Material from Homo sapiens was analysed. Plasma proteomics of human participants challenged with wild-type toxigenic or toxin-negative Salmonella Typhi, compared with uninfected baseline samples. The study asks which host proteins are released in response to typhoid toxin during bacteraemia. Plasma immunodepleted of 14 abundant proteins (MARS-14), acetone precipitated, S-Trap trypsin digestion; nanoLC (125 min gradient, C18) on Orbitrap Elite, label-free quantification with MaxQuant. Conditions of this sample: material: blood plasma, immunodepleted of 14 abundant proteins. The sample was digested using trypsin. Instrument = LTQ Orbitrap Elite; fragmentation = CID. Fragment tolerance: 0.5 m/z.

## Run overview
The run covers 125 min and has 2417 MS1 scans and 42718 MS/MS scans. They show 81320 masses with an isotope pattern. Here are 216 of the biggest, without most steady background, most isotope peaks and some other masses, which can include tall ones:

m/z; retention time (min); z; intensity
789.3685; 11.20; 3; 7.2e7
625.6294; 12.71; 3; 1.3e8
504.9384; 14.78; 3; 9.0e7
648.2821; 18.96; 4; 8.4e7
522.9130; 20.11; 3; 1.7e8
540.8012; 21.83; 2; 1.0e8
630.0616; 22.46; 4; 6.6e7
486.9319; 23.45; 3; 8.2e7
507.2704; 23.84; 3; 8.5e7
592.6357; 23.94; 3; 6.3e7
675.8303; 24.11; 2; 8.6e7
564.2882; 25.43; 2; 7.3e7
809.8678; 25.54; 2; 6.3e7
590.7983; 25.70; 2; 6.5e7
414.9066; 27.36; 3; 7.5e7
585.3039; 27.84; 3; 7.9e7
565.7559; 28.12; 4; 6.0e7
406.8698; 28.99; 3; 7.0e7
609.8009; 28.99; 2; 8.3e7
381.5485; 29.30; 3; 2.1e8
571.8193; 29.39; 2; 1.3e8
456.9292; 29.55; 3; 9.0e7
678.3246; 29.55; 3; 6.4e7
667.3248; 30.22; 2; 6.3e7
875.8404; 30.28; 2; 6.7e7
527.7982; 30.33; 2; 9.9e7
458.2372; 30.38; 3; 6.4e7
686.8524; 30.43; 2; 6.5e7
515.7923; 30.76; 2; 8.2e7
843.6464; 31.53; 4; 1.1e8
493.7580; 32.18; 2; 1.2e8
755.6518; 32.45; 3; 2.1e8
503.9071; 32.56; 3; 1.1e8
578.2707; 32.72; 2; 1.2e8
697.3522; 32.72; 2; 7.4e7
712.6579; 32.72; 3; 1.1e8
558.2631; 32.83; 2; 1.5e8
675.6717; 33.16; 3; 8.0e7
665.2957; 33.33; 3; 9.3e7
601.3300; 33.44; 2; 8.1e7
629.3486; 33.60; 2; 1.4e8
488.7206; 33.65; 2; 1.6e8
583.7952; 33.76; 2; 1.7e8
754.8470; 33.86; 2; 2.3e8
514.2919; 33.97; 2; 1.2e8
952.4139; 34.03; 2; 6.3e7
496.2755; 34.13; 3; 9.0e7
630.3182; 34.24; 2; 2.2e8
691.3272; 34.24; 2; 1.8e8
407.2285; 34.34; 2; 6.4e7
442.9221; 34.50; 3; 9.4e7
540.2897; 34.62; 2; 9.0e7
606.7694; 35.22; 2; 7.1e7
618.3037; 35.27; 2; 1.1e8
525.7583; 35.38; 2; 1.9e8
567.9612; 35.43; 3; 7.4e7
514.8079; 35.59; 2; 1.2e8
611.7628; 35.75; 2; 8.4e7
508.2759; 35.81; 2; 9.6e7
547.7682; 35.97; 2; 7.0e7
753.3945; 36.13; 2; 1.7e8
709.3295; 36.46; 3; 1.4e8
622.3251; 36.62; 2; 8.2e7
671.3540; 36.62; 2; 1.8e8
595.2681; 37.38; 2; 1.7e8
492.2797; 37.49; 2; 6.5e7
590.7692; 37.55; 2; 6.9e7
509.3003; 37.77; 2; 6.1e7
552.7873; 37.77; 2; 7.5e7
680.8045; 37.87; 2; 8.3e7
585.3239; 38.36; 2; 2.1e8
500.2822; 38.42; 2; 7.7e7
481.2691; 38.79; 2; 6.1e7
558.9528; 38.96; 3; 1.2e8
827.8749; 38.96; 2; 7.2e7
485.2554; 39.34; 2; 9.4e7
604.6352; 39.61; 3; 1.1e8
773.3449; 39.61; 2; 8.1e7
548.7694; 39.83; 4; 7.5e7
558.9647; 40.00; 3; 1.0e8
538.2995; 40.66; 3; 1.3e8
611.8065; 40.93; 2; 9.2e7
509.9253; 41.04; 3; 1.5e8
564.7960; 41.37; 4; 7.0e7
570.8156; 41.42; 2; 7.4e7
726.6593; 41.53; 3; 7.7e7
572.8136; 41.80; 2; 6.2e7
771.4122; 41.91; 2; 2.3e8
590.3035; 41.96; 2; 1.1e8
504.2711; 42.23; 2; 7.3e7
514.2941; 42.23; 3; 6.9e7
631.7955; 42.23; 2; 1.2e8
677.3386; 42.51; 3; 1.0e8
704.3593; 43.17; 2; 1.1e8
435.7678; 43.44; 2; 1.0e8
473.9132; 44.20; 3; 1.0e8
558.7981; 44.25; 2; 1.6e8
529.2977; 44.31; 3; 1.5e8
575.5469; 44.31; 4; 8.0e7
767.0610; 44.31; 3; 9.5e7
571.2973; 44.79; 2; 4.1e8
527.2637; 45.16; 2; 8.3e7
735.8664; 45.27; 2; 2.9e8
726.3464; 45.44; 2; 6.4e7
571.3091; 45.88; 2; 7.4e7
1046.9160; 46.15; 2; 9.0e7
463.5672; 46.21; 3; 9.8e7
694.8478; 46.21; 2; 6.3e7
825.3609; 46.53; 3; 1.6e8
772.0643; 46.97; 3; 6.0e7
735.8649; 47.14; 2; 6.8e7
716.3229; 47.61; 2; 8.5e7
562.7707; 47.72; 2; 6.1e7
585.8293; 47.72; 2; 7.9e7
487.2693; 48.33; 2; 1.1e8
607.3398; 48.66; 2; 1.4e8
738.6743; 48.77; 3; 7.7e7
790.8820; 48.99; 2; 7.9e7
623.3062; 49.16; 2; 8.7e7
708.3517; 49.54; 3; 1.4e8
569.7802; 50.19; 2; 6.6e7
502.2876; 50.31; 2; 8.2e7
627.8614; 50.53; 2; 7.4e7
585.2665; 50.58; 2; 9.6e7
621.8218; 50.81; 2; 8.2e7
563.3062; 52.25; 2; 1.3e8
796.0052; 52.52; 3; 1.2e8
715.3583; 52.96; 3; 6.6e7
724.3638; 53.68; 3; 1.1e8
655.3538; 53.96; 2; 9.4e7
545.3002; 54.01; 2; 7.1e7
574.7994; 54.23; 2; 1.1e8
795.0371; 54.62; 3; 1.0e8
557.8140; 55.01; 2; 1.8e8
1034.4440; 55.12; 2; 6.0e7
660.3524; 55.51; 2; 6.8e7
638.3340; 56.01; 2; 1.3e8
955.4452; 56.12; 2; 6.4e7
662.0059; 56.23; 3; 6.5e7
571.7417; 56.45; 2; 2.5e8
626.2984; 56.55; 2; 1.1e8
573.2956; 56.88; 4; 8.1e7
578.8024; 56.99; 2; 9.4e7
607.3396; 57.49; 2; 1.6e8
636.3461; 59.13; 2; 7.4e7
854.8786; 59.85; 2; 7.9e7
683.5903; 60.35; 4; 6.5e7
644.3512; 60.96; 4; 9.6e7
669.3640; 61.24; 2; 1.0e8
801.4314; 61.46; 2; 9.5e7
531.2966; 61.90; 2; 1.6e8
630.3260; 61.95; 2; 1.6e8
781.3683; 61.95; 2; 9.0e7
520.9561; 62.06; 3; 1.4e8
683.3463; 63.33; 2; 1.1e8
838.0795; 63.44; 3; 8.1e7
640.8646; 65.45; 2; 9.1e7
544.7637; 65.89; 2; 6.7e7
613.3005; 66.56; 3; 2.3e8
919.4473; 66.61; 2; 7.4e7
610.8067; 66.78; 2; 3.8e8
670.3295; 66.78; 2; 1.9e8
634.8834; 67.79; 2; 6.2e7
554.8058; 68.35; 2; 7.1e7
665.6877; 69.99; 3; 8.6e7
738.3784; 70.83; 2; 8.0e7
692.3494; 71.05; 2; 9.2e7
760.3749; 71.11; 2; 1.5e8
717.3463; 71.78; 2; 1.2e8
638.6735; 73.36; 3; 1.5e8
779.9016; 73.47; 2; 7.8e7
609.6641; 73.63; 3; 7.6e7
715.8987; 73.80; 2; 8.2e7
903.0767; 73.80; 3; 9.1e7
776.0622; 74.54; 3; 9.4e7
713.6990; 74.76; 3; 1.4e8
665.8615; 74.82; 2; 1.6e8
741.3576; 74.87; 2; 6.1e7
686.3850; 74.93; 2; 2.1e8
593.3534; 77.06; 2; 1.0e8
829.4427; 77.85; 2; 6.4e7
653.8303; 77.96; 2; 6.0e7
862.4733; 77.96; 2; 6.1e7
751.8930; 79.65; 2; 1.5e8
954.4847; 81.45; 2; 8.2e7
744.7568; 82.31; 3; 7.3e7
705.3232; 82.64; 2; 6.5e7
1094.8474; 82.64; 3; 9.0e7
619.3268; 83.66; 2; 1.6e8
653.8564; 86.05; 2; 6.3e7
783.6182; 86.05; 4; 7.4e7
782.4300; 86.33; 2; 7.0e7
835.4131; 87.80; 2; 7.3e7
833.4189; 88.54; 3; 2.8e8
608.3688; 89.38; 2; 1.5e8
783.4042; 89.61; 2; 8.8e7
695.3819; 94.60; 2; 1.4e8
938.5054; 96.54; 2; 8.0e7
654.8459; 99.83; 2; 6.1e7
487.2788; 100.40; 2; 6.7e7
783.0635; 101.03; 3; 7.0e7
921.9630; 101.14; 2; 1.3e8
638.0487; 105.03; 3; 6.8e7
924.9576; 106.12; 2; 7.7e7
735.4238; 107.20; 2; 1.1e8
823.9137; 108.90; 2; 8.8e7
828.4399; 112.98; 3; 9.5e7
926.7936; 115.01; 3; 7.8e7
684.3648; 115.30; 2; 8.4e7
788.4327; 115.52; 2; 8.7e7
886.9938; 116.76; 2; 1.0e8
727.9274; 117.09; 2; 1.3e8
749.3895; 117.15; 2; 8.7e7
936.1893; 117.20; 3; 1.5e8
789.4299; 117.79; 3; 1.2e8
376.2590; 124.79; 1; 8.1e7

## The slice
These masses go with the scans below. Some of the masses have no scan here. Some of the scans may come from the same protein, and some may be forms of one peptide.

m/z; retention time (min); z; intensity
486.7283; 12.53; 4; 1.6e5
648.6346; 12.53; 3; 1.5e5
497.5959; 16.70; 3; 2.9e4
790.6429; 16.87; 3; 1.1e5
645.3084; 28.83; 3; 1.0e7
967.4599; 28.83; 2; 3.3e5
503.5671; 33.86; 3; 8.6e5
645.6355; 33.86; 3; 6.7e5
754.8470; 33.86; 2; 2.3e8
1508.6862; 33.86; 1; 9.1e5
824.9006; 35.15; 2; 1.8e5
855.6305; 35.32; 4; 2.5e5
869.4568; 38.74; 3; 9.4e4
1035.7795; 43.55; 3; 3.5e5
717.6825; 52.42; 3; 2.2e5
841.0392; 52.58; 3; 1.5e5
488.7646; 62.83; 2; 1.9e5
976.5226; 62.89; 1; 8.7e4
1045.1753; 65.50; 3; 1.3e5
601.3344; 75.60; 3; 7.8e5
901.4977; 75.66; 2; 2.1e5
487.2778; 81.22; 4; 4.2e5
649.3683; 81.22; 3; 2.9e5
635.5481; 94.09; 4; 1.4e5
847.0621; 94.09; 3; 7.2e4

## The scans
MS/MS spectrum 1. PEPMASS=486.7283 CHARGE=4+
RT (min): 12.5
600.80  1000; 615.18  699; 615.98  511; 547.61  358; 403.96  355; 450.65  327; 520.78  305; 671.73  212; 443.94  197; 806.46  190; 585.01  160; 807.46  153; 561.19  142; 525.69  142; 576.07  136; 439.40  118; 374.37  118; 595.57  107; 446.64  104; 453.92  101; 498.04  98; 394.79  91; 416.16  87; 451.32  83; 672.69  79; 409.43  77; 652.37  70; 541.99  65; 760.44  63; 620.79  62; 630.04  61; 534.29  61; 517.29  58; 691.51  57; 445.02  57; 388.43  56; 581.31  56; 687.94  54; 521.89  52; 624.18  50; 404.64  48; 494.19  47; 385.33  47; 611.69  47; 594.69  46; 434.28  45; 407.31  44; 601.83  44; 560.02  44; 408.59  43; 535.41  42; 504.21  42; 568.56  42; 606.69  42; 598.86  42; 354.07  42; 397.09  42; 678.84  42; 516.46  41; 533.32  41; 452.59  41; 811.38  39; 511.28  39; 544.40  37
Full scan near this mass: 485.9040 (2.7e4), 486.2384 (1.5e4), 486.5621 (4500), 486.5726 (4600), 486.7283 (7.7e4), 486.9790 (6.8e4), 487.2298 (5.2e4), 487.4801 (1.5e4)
Labelled peaks:
- 374.37: y3 +KVK
- 652.37: y5 +YD
- 806.46: y7 +PG
- 403.96: y7++
- 439.40: y8++ +A
- 520.78: y9++ +Y
- 585.01: y10++ +Q
- 547.61: y14+++
- 600.80: y15+++ +C(cam)
- 416.16: b4-H2O
Match: GSC(cam)ERDAQYAPGYDKVK - 99%
From: Complement factor B (CFB, P00751)

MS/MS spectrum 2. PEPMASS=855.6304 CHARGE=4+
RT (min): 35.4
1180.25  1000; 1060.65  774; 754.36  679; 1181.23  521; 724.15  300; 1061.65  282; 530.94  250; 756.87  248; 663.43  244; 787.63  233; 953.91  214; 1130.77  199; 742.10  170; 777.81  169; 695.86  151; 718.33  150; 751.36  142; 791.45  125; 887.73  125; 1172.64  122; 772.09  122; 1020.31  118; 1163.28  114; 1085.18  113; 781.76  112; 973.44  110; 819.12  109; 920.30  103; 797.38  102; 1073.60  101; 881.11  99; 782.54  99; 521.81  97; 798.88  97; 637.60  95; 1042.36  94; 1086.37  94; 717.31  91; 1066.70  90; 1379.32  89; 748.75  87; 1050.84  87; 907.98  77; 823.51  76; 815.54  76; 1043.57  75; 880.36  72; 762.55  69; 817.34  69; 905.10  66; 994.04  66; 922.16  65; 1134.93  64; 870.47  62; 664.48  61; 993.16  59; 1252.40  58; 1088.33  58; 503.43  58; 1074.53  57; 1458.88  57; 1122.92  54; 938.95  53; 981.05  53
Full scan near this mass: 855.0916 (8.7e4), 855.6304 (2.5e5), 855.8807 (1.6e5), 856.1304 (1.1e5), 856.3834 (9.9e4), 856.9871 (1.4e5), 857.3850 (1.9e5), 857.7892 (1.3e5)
Labelled peaks:
- 503.43: y4
- 663.43: y5 +C(cam)
- 762.55: y6 +V
- 1060.65: y9 +PNS
- 530.94: y9++
- 1073.60: y18++
- 797.38: y20+++ +NE
- 637.60: b11++
- 1050.84: b18++
- 1130.77: b19++ +C(cam)
- 754.36: b19+++
- 1180.25: b20++ +V
- 1458.88: b25++
- 823.51: b14-H2O++
- 717.31: b12++ or y12++
- 664.48: y5 13C
- 1061.65: y9 13C
Match: ANKQVC(cam)TDINEC(cam)ETGQHNC(cam)VPNSVC(cam)INTR selected as M+1 - 30%; or ANKQVC(cam)TDINEC(cam)ETGQHN(deam)C(cam)VPNSVC(cam)INTR - 20%; or ANKQVC(cam)TDIN(deam)EC(cam)ETGQHNC(cam)VPNSVC(cam)INTR - 15%; or AN(deam)KQVC(cam)TDINEC(cam)ETGQHNC(cam)VPNSVC(cam)INTR - 15%
From: Cartilage oligomeric matrix protein (COMP, P49747), if the peptide is right

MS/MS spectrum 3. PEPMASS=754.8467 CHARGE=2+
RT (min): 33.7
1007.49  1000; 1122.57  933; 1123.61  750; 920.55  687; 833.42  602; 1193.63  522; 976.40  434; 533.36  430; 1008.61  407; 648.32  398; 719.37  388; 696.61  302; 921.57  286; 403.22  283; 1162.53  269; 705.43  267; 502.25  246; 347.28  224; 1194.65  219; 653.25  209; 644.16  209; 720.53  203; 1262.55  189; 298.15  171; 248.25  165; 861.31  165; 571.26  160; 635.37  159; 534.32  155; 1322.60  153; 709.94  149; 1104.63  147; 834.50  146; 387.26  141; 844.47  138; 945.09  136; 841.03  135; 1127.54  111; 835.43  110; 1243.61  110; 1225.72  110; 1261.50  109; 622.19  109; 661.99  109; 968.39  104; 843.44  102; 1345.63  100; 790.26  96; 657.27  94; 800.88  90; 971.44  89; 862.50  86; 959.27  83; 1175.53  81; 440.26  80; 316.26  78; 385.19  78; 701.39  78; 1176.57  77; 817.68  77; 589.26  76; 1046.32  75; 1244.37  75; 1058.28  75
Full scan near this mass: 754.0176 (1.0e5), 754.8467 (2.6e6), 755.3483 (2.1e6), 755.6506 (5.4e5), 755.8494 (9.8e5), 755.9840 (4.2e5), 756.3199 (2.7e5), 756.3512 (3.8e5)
Labelled peaks:
- 248.25: y2 +TK
- 347.28: y3 +V
- 533.36: y4 +W
- 648.32: y5 +D
- 719.37: y6 +A
- 833.42: y7 +N
- 920.55: y8 +S
- 1007.49: y9 +S
- 1122.57: y10 +D
- 1193.63: y11 +A
- 1322.60: y12 +E
- 661.99: y12++
- 705.43: y13++ +S
- 316.26: b3 +VSE
- 387.26: b4 +A
- 502.25: b5 +D
- 589.26: b6 +S
- 790.26: b8 +SN
- 861.31: b9 +A
- 976.40: b10 +D
- 1162.53: b11 +W
- 1261.50: b12 +V
- 701.39: y6-H2O
- 1175.53: y11-H2O
- 298.15: b3-H2O
- 571.26: b6-H2O
- 843.44: b9-H2O
- 1243.61: b12-H2O
- 1345.63: b13-NH3
- 534.32: y4 13C
- 720.53: y6 13C
- 834.50: y7 13C
- 862.50: b9 13C
- 921.57: y8 13C
- 1008.61: y9 13C
- 1123.61: y10 13C
- 1194.65: y11 13C
Match: VSEADSSNADWVTK - 99%
From: Complement factor B (CFB, P00751)

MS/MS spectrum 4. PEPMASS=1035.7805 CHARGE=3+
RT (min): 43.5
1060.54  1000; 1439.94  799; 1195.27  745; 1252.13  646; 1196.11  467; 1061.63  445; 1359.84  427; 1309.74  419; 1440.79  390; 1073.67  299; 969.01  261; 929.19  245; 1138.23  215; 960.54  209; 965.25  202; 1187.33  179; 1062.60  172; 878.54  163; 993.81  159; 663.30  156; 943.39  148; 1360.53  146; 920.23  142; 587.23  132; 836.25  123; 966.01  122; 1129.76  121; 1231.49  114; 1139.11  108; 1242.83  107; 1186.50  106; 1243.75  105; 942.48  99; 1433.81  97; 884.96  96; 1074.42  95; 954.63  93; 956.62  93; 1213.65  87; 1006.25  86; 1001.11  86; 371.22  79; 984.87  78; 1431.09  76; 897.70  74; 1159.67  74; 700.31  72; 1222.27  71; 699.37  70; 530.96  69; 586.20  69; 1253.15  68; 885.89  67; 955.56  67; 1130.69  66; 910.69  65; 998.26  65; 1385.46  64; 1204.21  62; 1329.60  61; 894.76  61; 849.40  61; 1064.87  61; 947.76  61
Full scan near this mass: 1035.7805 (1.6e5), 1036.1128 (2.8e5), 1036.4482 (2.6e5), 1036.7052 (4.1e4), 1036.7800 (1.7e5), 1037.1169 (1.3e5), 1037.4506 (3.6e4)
Labelled peaks:
- 663.30: y5
- 849.40: y7 +SV
- 1060.54: y9 +PN
- 530.96: y9++
- 1159.67: y10 +V
- 1433.81: y12 +NC(cam)
- 878.54: y15++ +GQH
- 929.19: y16++ +T
- 993.81: y17++ +E
- 1073.67: y18++ +C(cam)
- 1138.23: y19++ +E
- 1195.27: y20++ +N
- 1359.84: y23++ +TDI
- 1439.94: y24++ +C(cam)
- 960.54: b8
- 1222.27: b21++
- 371.22: b3-NH3
- 587.23: b5-NH3
- 699.37: b6-H2O
- 700.31: b6-NH3
- 942.48: b8-H2O
- 943.39: b8-NH3
- 1231.49: b10-H2O
- 884.96: b15-H2O++
- 1061.63: y9 13C
Match: QVC(cam)TDINEC(cam)ETGQHNC(cam)VPNSVC(cam)INTR - 99%
From: Cartilage oligomeric matrix protein (COMP, P49747)

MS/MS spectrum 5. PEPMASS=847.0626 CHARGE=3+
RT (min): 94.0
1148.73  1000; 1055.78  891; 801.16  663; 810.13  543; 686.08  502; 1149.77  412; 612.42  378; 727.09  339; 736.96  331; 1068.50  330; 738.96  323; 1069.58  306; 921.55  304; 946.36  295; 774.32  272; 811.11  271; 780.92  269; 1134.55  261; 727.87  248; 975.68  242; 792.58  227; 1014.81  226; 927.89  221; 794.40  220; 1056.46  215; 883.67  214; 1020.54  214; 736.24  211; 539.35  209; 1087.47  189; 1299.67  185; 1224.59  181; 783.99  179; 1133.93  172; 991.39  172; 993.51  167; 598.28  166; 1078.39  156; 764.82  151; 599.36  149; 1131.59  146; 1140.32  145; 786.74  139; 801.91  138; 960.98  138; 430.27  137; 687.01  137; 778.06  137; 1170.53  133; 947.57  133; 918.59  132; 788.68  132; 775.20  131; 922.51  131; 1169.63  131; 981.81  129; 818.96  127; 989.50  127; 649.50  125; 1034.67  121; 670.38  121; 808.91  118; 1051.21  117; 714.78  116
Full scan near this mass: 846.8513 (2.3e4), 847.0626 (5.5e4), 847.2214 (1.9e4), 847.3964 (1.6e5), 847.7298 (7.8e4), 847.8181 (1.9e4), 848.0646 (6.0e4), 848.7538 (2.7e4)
Labelled peaks:
- 430.27: y3 +WPK
- 774.32: y6 +SQE
- 921.55: y7 +F
- 1068.50: y8 +F
- 1169.63: y9 +T
- 1014.81: y16++
- 1133.93: y18++ +TH
- 612.42: b10++
- 686.08: b11++ +F
- 736.24: b12++ +T
- 810.13: b13++ +F
- 883.67: b14++ +F
- 991.39: b16++ +SQ
- 1055.78: b17++ +E
- 1148.73: b18++ +W
- 775.20: y6 13C
- 922.51: y7 13C
Match: IC(cam)THHPGC(cam)LFFTFFSQEWPK - 99%
From: Coagulation factor XI (F11, P03951)

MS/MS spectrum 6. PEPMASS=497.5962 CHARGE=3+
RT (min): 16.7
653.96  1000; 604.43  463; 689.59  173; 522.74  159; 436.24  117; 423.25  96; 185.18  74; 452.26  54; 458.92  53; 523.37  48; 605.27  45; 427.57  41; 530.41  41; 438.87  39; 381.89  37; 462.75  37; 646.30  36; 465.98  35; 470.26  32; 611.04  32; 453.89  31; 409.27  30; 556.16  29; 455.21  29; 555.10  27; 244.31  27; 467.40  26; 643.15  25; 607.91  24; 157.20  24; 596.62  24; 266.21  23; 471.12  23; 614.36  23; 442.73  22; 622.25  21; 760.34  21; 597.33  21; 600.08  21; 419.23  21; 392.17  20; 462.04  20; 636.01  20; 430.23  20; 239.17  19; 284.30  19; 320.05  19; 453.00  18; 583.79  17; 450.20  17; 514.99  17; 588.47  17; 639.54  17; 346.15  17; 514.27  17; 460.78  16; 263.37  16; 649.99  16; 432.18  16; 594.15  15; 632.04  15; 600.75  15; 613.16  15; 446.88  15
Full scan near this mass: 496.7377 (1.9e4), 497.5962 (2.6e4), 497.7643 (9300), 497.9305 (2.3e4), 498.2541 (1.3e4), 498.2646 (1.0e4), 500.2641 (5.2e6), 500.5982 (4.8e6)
Labelled peaks:
- 423.25: y8++
- 458.92: y9++ +A
- 522.74: y10++ +Q
- 604.43: y11++ +Y
- 653.96: y12++ +V
- 436.24: y12+++
- 689.59: y13++ +A
- 185.18: b2 +LA
- 646.30: b6
- 530.41: b10++
- 266.21: b3-H2O
Match: LAVYQAGAREGAER - 99%
From: Apolipoprotein E (APOE, P02649)

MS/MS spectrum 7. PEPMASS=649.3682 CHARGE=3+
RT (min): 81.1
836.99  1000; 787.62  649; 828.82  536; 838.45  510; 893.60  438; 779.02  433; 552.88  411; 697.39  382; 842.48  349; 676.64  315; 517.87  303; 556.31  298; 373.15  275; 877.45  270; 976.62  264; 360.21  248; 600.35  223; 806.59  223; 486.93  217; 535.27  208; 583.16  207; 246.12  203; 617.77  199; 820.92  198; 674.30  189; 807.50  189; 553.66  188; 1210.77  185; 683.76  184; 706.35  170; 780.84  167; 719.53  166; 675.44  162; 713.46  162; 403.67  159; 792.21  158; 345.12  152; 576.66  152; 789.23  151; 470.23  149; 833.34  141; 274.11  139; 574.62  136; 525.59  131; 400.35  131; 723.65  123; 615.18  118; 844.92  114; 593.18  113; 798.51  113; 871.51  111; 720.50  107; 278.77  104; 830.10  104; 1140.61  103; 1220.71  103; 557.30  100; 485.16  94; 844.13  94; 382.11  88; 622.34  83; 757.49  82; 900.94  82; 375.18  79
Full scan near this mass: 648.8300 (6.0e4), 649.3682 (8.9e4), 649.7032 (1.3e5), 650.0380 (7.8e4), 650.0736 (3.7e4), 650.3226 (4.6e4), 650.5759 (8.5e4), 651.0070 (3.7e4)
Labelled peaks:
- 400.35: y3 +KPR
- 556.31: y5 +GV
- 278.77: y5++
- 719.53: y6 +Y
- 360.21: y6++
- 806.59: y7 +S
- 877.45: y8 +A
- 976.62: y9 +V
- 552.88: y10++ +K
- 787.62: y14++
- 836.99: y15++ +V
- 893.60: y16++ +L
- 274.11: b2 +C(cam)L
- 373.15: b3 +V
- 600.35: b5 +NL
- 713.46: b6 +I
- 842.48: b7 +E
- 535.27: b9++ +KV
- 1140.61: b10 +A
- 838.45: b15++
- 470.23: b4-NH3
- 246.12: a2
- 345.12: a3
- 557.30: y5 13C
Match: C(cam)LVNLIEKVASYGVKPR - 99%
From: Complement factor B (CFB, P00751)

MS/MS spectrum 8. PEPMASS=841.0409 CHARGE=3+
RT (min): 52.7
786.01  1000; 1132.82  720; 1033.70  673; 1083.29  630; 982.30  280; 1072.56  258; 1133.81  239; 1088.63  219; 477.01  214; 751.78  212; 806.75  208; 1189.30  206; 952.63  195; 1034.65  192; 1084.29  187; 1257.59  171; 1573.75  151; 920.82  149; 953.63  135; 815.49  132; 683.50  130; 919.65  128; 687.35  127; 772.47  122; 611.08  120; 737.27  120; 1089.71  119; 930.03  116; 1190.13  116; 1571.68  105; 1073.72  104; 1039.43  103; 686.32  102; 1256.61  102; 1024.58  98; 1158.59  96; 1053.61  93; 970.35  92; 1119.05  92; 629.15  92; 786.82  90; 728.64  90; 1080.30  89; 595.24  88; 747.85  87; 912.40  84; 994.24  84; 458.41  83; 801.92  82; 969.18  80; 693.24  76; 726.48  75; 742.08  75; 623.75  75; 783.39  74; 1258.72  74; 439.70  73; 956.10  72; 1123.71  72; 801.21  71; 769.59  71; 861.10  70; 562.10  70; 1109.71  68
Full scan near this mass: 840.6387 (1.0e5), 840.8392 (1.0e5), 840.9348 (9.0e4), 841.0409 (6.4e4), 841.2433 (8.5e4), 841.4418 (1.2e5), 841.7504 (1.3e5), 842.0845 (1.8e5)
Labelled peaks: no ion series assigned
Match: no peptide assigned

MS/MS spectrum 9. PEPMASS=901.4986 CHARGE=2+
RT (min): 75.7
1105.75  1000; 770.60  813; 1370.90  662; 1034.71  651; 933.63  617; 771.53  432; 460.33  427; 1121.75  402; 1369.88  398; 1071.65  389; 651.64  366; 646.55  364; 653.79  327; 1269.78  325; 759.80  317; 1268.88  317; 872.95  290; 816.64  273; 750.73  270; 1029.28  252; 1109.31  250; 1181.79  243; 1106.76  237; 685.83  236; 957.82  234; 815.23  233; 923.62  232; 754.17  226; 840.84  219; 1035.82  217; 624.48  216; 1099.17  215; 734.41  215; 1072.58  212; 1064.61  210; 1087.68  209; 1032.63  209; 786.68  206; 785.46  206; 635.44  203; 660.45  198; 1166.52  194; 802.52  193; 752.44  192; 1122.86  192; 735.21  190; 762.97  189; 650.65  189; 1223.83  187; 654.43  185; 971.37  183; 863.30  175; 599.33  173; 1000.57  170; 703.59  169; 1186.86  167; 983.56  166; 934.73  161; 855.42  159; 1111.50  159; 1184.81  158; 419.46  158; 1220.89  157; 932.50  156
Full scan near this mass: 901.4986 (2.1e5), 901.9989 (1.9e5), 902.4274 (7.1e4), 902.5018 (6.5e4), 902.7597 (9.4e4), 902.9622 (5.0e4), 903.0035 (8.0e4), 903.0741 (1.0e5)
Labelled peaks:
- 770.60: y6
- 933.63: y7 +Y
- 1034.71: y8 +T
- 1105.75: y9 +A
- 1268.88: y10 +Y
- 1369.88: y11 +T
- 1032.63: b9
- 1370.90: b12 +PKI
- 1087.68: y9-H2O
- 771.53: y6 13C
- 934.73: y7 13C
- 1035.82: y8 13C
- 1106.76: y9 13C
Match: YGLVTYATYPKIWVK - 99%
From: Complement factor B (CFB, P00751)

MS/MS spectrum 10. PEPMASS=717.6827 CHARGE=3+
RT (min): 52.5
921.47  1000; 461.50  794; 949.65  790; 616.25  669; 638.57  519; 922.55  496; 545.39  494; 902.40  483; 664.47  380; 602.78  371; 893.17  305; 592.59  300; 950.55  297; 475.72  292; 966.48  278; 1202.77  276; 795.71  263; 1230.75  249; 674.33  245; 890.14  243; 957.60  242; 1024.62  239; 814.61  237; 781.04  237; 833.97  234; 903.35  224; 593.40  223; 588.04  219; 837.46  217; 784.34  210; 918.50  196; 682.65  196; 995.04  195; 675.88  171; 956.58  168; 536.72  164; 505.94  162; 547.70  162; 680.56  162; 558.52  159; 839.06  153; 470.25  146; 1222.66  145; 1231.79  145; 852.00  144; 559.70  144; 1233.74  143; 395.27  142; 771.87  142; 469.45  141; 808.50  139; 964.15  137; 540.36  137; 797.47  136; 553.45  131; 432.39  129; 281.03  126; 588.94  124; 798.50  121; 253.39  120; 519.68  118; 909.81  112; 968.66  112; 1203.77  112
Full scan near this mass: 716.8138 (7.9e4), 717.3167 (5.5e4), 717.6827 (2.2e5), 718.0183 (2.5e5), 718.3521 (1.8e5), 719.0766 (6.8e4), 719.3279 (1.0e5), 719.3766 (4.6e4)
Labelled peaks:
- 921.47: y8
- 461.50: y8++
- 781.04: y13++
- 837.46: y14++ +I
- 957.60: b8
- 1230.75: b10 +C(cam)L
- 616.25: b10++
- 545.39: y5-H2O
- 664.47: y6 or b11++
- 922.55: y8 13C
- 1231.79: b10 13C
Match: (fo)-YGQTIRPIC(cam)LPC(cam)TEGTTR - 30%; or YGQT(fo)IRPIC(cam)LPC(cam)TEGTTR - 10%
Localization is not certain.
From: Complement factor B (CFB, P00751), if the peptide is right

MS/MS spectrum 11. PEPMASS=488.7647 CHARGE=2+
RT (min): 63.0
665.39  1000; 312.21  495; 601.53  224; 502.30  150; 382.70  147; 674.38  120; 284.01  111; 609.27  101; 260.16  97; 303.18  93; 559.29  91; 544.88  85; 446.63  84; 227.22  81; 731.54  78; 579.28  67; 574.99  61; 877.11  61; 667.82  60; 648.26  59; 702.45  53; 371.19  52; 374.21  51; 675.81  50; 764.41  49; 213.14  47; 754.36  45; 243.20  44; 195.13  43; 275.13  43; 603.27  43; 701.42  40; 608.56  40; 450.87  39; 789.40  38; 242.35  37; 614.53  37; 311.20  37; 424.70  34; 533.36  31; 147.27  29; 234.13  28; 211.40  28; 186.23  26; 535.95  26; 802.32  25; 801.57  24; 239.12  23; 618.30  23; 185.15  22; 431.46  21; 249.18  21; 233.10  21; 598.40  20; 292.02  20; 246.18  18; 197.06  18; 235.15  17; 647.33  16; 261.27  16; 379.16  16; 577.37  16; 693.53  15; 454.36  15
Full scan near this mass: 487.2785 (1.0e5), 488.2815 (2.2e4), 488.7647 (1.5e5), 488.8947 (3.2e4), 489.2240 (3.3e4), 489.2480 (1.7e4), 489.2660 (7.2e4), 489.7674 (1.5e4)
Labelled peaks:
- 246.18: y2 +AR
- 303.18: y3 +G
- 374.21: y4 +A
- 502.30: y5 +Q
- 665.39: y6 +Y
- 764.41: y7 +V
- 382.70: y7++
- 213.14: b2 +(fo)-LA
- 312.21: b3 +V
- 603.27: b5 +YQ
- 674.38: b6 +A
- 195.13: b2-H2O
- 185.15: a2
Match: (fo)-LAVYQAGAR - 90%
From: Apolipoprotein E (APOE, P02649)

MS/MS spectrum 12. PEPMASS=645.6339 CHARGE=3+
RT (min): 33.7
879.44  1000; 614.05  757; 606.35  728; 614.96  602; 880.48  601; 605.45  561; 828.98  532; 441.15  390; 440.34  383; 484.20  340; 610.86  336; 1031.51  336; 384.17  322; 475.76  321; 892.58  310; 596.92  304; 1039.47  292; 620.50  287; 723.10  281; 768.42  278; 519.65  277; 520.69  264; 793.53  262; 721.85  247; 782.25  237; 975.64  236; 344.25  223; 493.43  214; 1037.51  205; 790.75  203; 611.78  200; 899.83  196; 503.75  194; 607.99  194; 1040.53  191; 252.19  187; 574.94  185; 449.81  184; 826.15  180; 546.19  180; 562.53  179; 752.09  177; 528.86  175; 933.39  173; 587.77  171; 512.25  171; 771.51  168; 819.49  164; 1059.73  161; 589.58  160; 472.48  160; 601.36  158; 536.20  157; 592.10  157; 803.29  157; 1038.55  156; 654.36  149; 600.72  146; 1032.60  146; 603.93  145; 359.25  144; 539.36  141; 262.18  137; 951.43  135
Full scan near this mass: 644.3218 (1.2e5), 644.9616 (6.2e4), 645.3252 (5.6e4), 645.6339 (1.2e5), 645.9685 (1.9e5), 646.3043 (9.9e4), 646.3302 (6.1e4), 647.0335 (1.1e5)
Labelled peaks:
- 782.25: y7
- 879.44: y8 +P
- 440.34: y8++
- 475.76: y9++ +A
- 1037.51: y10 +S
- 654.36: b6
- 384.17: b7++ +L
- 449.81: b8++ +M
- 493.43: b9++ +S
- 528.86: b10++ +A
- 519.65: y10++ or b10-H2O++
- 880.48: y8 13C
- 1038.55: y10 13C
Match: HTASAWLMSAPNSGPHN(deam)R - 50%; or HTASAWLMSAPN(deam)SGPHNR - 40%
Localization is not certain.
From: N-acetylmuramoyl-L-alanine amidase (PGLYRP2, Q96PD5)

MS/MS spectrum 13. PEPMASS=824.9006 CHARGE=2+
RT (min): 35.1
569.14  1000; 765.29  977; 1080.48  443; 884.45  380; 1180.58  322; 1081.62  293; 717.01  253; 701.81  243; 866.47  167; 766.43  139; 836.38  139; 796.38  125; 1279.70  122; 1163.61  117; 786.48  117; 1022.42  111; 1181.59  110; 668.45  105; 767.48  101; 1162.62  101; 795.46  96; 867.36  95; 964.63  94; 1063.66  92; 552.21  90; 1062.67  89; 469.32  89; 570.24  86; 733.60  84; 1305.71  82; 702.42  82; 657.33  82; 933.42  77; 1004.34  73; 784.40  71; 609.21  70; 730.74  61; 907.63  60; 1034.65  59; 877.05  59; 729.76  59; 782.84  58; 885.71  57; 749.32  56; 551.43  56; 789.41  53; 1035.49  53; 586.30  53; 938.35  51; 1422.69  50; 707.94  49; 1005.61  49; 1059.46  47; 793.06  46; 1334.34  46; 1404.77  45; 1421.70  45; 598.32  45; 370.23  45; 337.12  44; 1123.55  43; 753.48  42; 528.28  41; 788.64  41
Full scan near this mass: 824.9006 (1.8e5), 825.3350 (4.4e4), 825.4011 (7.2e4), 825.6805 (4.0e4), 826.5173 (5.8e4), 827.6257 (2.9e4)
Labelled peaks:
- 569.14: y5
- 668.45: y6 +V
- 765.29: y7 +P
- 836.38: y8 +A
- 1022.42: y10 +S(fo)A
- 1123.55: y11 +T
- 1180.58: y12 +G
- 1279.70: y13 +V
- 1421.70: y15 +AA
- 370.23: b4
- 469.32: b5 +V
- 884.45: b10
- 1080.48: b12 +PV
- 552.21: y5-NH3
- 1004.34: y10-H2O
- 1162.62: y12-H2O
- 1163.61: y12-NH3
- 1404.77: y15-NH3
- 702.42: y15-H2O++
- 609.21: b7-H2O
- 795.46: b9-H2O
- 796.38: b9-NH3
- 866.47: b10-H2O
- 1062.67: b12-H2O
- 1063.66: b12-NH3
- 570.24: y5 13C
- 766.43: y7 13C
- 1081.62: b12 13C
- 1181.59: y12 13C
- 1422.69: y15 13C
Match: VQAAVGTS(fo)AAPVPSDNH - 90%
From: Apolipoprotein E (APOE, P02649)

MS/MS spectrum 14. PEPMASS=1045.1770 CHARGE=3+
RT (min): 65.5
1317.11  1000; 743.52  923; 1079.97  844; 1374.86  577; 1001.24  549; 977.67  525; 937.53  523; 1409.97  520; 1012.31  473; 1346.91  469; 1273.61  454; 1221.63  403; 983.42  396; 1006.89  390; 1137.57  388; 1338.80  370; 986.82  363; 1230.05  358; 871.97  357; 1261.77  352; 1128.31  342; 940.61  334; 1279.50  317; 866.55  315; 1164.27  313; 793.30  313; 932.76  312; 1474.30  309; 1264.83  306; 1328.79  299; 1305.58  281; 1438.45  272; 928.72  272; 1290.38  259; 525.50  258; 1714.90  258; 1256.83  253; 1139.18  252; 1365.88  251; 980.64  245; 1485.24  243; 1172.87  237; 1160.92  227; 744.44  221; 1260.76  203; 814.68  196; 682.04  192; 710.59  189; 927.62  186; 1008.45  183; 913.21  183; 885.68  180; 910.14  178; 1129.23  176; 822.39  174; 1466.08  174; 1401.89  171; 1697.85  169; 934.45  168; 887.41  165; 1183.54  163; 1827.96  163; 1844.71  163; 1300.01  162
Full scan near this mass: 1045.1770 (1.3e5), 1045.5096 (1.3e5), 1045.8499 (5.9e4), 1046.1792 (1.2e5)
Labelled peaks:
- 525.50: y4
- 932.76: y7 +YED
- 822.39: y13++
- 986.82: y16++ +VTK
- 1079.97: y17++ +W
- 1137.57: y18++ +D
- 1172.87: y19++ +A
- 1230.05: y20++ +N
- 1273.61: y21++ +S
- 1317.11: y22++ +S
- 1409.97: y24++ +AD
- 1474.30: y25++ +E
- 983.42: y25+++
- 1012.31: y26+++ +S
- 1261.77: b12
- 682.04: b13++ +T
- 866.55: b16++ +KQL
- 1183.54: b21++
- 1305.58: b23++ +ED
- 1485.24: b26-H2O++
Match: VSEADSSNADWVTKQLNEINYEDHKLK - 99%
From: Complement factor B (CFB, P00751)

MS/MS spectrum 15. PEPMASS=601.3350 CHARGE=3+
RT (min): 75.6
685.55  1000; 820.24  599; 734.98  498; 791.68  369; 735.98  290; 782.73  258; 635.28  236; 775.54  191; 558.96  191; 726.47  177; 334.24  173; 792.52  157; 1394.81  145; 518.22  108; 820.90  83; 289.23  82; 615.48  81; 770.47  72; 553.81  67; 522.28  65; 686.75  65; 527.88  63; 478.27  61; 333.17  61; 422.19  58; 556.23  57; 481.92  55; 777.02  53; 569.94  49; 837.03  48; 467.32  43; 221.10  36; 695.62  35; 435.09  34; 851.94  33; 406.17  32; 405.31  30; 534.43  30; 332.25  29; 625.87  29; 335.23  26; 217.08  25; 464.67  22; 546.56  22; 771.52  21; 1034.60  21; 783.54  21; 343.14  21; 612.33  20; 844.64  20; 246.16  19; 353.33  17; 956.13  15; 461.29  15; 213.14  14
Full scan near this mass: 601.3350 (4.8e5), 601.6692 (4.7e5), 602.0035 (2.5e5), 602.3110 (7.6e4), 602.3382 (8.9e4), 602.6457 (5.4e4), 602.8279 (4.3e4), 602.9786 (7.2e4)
Labelled peaks:
- 246.16: y2 +VK
- 770.47: y6
- 467.32: y7++ +Y
- 1034.60: y8 +T
- 518.22: y8++
- 635.28: y10++ +YA
- 685.55: y11++ +T
- 734.98: y12++ +V
- 791.68: y13++ +L
- 820.24: y14++ +G
- 221.10: b2 +YG
- 334.24: b3 +L
- 534.43: b5 +VT
- 625.87: y10-H2O++
- 782.73: y13-H2O++
- 556.23: b10-H2O++
- 405.31: a4
- 771.52: y6 13C
Match: YGLVTYATYPKIWVK - 99%
From: Complement factor B (CFB, P00751)

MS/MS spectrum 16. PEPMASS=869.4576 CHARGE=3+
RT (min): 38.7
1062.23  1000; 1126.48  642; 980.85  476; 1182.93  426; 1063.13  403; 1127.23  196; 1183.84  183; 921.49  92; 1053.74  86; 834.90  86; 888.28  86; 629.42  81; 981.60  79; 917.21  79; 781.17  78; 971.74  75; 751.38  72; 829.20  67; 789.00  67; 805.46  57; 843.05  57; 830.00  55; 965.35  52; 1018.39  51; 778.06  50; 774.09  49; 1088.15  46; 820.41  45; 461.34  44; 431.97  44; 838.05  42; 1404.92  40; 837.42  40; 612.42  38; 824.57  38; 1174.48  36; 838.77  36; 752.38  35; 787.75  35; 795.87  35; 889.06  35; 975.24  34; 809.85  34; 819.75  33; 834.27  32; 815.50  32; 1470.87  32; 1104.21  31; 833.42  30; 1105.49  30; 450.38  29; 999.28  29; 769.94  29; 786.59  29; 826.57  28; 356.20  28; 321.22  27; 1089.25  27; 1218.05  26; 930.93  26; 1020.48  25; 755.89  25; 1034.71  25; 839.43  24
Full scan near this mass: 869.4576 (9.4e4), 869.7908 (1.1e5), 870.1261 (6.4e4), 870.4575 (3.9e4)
Labelled peaks:
- 921.49: y8
- 781.17: y13++
- 837.42: y14++ +I
- 888.28: y15++ +T
- 980.85: y17++ +GQ
- 1062.23: y18++ +Y
- 1126.48: y19++ +K
- 1182.93: y20++ +L
- 356.20: b3 +NKL
- 629.42: b5-H2O
- 815.50: b7-NH3
- 834.90: b14-H2O++ or b14-NH3++
Match: NKLKYGQTIRPIC(cam)LPC(cam)TEGTTR - 99%
From: Complement factor B (CFB, P00751)

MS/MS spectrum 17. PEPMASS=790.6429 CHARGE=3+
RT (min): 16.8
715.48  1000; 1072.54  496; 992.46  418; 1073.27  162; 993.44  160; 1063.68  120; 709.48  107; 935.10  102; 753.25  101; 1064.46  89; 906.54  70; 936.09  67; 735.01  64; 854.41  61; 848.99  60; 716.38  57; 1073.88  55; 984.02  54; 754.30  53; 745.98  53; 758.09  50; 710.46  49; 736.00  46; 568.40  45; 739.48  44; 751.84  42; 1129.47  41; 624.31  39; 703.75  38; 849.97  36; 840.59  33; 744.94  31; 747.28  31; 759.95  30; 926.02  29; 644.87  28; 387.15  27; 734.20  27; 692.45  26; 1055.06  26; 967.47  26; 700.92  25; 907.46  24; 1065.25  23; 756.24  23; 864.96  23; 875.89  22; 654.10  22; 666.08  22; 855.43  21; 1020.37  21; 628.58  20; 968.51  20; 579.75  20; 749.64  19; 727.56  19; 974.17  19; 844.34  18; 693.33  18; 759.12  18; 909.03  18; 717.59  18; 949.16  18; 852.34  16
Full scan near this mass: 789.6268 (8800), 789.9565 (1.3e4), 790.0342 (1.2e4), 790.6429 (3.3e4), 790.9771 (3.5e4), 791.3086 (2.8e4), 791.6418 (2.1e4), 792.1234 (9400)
Labelled peaks:
- 848.99: y14++
- 906.54: y15++ +D
- 935.10: y16++ +G
- 992.46: y17++ +N(deam)
- 1072.54: y18++ +C(cam)
- 715.48: y18+++
- 753.25: y19+++ +L
- 387.15: b3 +LLC(cam)
- 1020.37: b18++
- 709.48: y18-H2O+++
Match: LLC(cam)N(deam)GDNDC(cam)GDQSDEANC(cam)RR - 80%; or LLC(cam)NGDN(deam)DC(cam)GDQSDEANC(cam)RR - 5%
Localization is not certain.
From: Complement component C8 beta chain (C8B, P07358)

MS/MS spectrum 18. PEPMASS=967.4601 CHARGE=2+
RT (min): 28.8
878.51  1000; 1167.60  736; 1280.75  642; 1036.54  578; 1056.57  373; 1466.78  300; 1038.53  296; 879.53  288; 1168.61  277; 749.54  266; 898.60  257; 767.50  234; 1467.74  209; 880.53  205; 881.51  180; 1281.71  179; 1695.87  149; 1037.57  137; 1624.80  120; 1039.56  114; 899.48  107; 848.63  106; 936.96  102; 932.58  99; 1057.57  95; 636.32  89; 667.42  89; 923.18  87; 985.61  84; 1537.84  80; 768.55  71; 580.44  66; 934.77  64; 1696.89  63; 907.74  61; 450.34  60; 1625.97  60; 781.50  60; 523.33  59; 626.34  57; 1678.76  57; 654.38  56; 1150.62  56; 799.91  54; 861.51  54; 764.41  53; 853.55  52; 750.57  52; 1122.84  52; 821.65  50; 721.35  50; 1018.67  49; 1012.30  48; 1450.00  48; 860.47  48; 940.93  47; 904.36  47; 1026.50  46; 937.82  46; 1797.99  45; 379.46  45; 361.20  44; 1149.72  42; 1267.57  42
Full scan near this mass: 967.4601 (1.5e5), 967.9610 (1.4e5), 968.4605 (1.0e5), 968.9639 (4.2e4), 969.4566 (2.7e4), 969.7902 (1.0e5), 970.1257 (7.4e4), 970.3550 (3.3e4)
Labelled peaks:
- 523.33: y4
- 580.44: y5 +G
- 667.42: y6 +S
- 781.50: y7 +N
- 878.51: y8 +P
- 1036.54: y10 +SA
- 1167.60: y11 +M
- 1280.75: y12 +L
- 1466.78: y13 +W
- 1537.84: y14 +A
- 1624.80: y15 +S
- 1695.87: y16 +A
- 848.63: y16++
- 654.38: b6
- 767.50: b7 +L
- 898.60: b8 +M
- 985.61: b9 +S
- 1056.57: b10 +A
- 1267.57: b12 +PN
- 764.41: y7-NH3
- 860.47: y8-H2O
- 861.51: y8-NH3
- 932.58: y9-NH3
- 1018.67: y10-H2O
- 1149.72: y11-H2O
- 1150.62: y11-NH3
- 1678.76: y16-NH3
- 450.34: b5-H2O
- 636.32: b6-H2O
- 749.54: b7-H2O
- 1038.53: b10-H2O
- 626.34: a6
- 750.57: b7-H2O 13C
- 768.55: b7 13C
- 879.53: y8 13C
- 899.48: b8 13C
- 1037.57: y10 13C
- 1039.56: b10-H2O 13C
- 1057.57: b10 13C
- 1168.61: y11 13C
- 1281.71: y12 13C
- 1467.74: y13 13C
- 1625.97: y15 13C
- 1696.89: y16 13C
Match: HTASAWLMSAPNSGPHNR - 99%
From: N-acetylmuramoyl-L-alanine amidase (PGLYRP2, Q96PD5)

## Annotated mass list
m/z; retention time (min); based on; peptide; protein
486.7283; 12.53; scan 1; GSC(cam)ERDAQYAPGYDKVK; CFB
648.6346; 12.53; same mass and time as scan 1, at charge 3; GSC(cam)ERDAQYAPGYDKVK; CFB
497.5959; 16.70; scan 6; LAVYQAGAREGAER; APOE
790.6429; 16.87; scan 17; LLC(cam)N(deam)GDNDC(cam)GDQSDEANC(cam)RR (site uncertain); C8B
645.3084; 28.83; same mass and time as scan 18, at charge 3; HTASAWLMSAPNSGPHNR; PGLYRP2
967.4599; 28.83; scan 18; HTASAWLMSAPNSGPHNR; PGLYRP2
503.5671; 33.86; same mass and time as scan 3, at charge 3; VSEADSSNADWVTK; CFB
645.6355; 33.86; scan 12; HTASAWLMSAPNSGPHN(deam)R (site uncertain); PGLYRP2
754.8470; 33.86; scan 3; VSEADSSNADWVTK; CFB
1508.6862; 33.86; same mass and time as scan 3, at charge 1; VSEADSSNADWVTK; CFB
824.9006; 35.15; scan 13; VQAAVGTS(fo)AAPVPSDNH; APOE
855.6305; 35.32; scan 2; ANKQVC(cam)TDINEC(cam)ETGQHNC(cam)VPNSVC(cam)INTR selected as M+1 (only a guess); COMP, if the peptide is right
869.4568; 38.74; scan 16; NKLKYGQTIRPIC(cam)LPC(cam)TEGTTR; CFB
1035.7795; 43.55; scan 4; QVC(cam)TDINEC(cam)ETGQHNC(cam)VPNSVC(cam)INTR; COMP
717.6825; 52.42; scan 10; (fo)-YGQTIRPIC(cam)LPC(cam)TEGTTR (only a guess); CFB, if the peptide is right
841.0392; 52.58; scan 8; not assigned; -
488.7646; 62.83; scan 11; (fo)-LAVYQAGAR; APOE
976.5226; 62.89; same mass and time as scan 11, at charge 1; (fo)-LAVYQAGAR; APOE
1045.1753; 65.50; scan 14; VSEADSSNADWVTKQLNEINYEDHKLK; CFB
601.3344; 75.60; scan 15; YGLVTYATYPKIWVK; CFB
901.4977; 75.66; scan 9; YGLVTYATYPKIWVK; CFB
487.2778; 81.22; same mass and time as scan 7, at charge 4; C(cam)LVNLIEKVASYGVKPR; CFB
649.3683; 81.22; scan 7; C(cam)LVNLIEKVASYGVKPR; CFB
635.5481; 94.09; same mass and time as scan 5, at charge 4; IC(cam)THHPGC(cam)LFFTFFSQEWPK; F11
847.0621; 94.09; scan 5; IC(cam)THHPGC(cam)LFFTFFSQEWPK; F11

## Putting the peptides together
- Scans 1, 3, 7, 9, 14, 15 and 16: 6 peptides of Complement factor B (CFB, P00751). These scans cover residues 292-350, 584-605 and 654-670 of its 764 residues. Scan 10 may belong here too.
- Scans 6, 11 and 13: 3 peptides of Apolipoprotein E (APOE, P02649). These scans cover residues 177-190 and 301-317 of its 317 residues.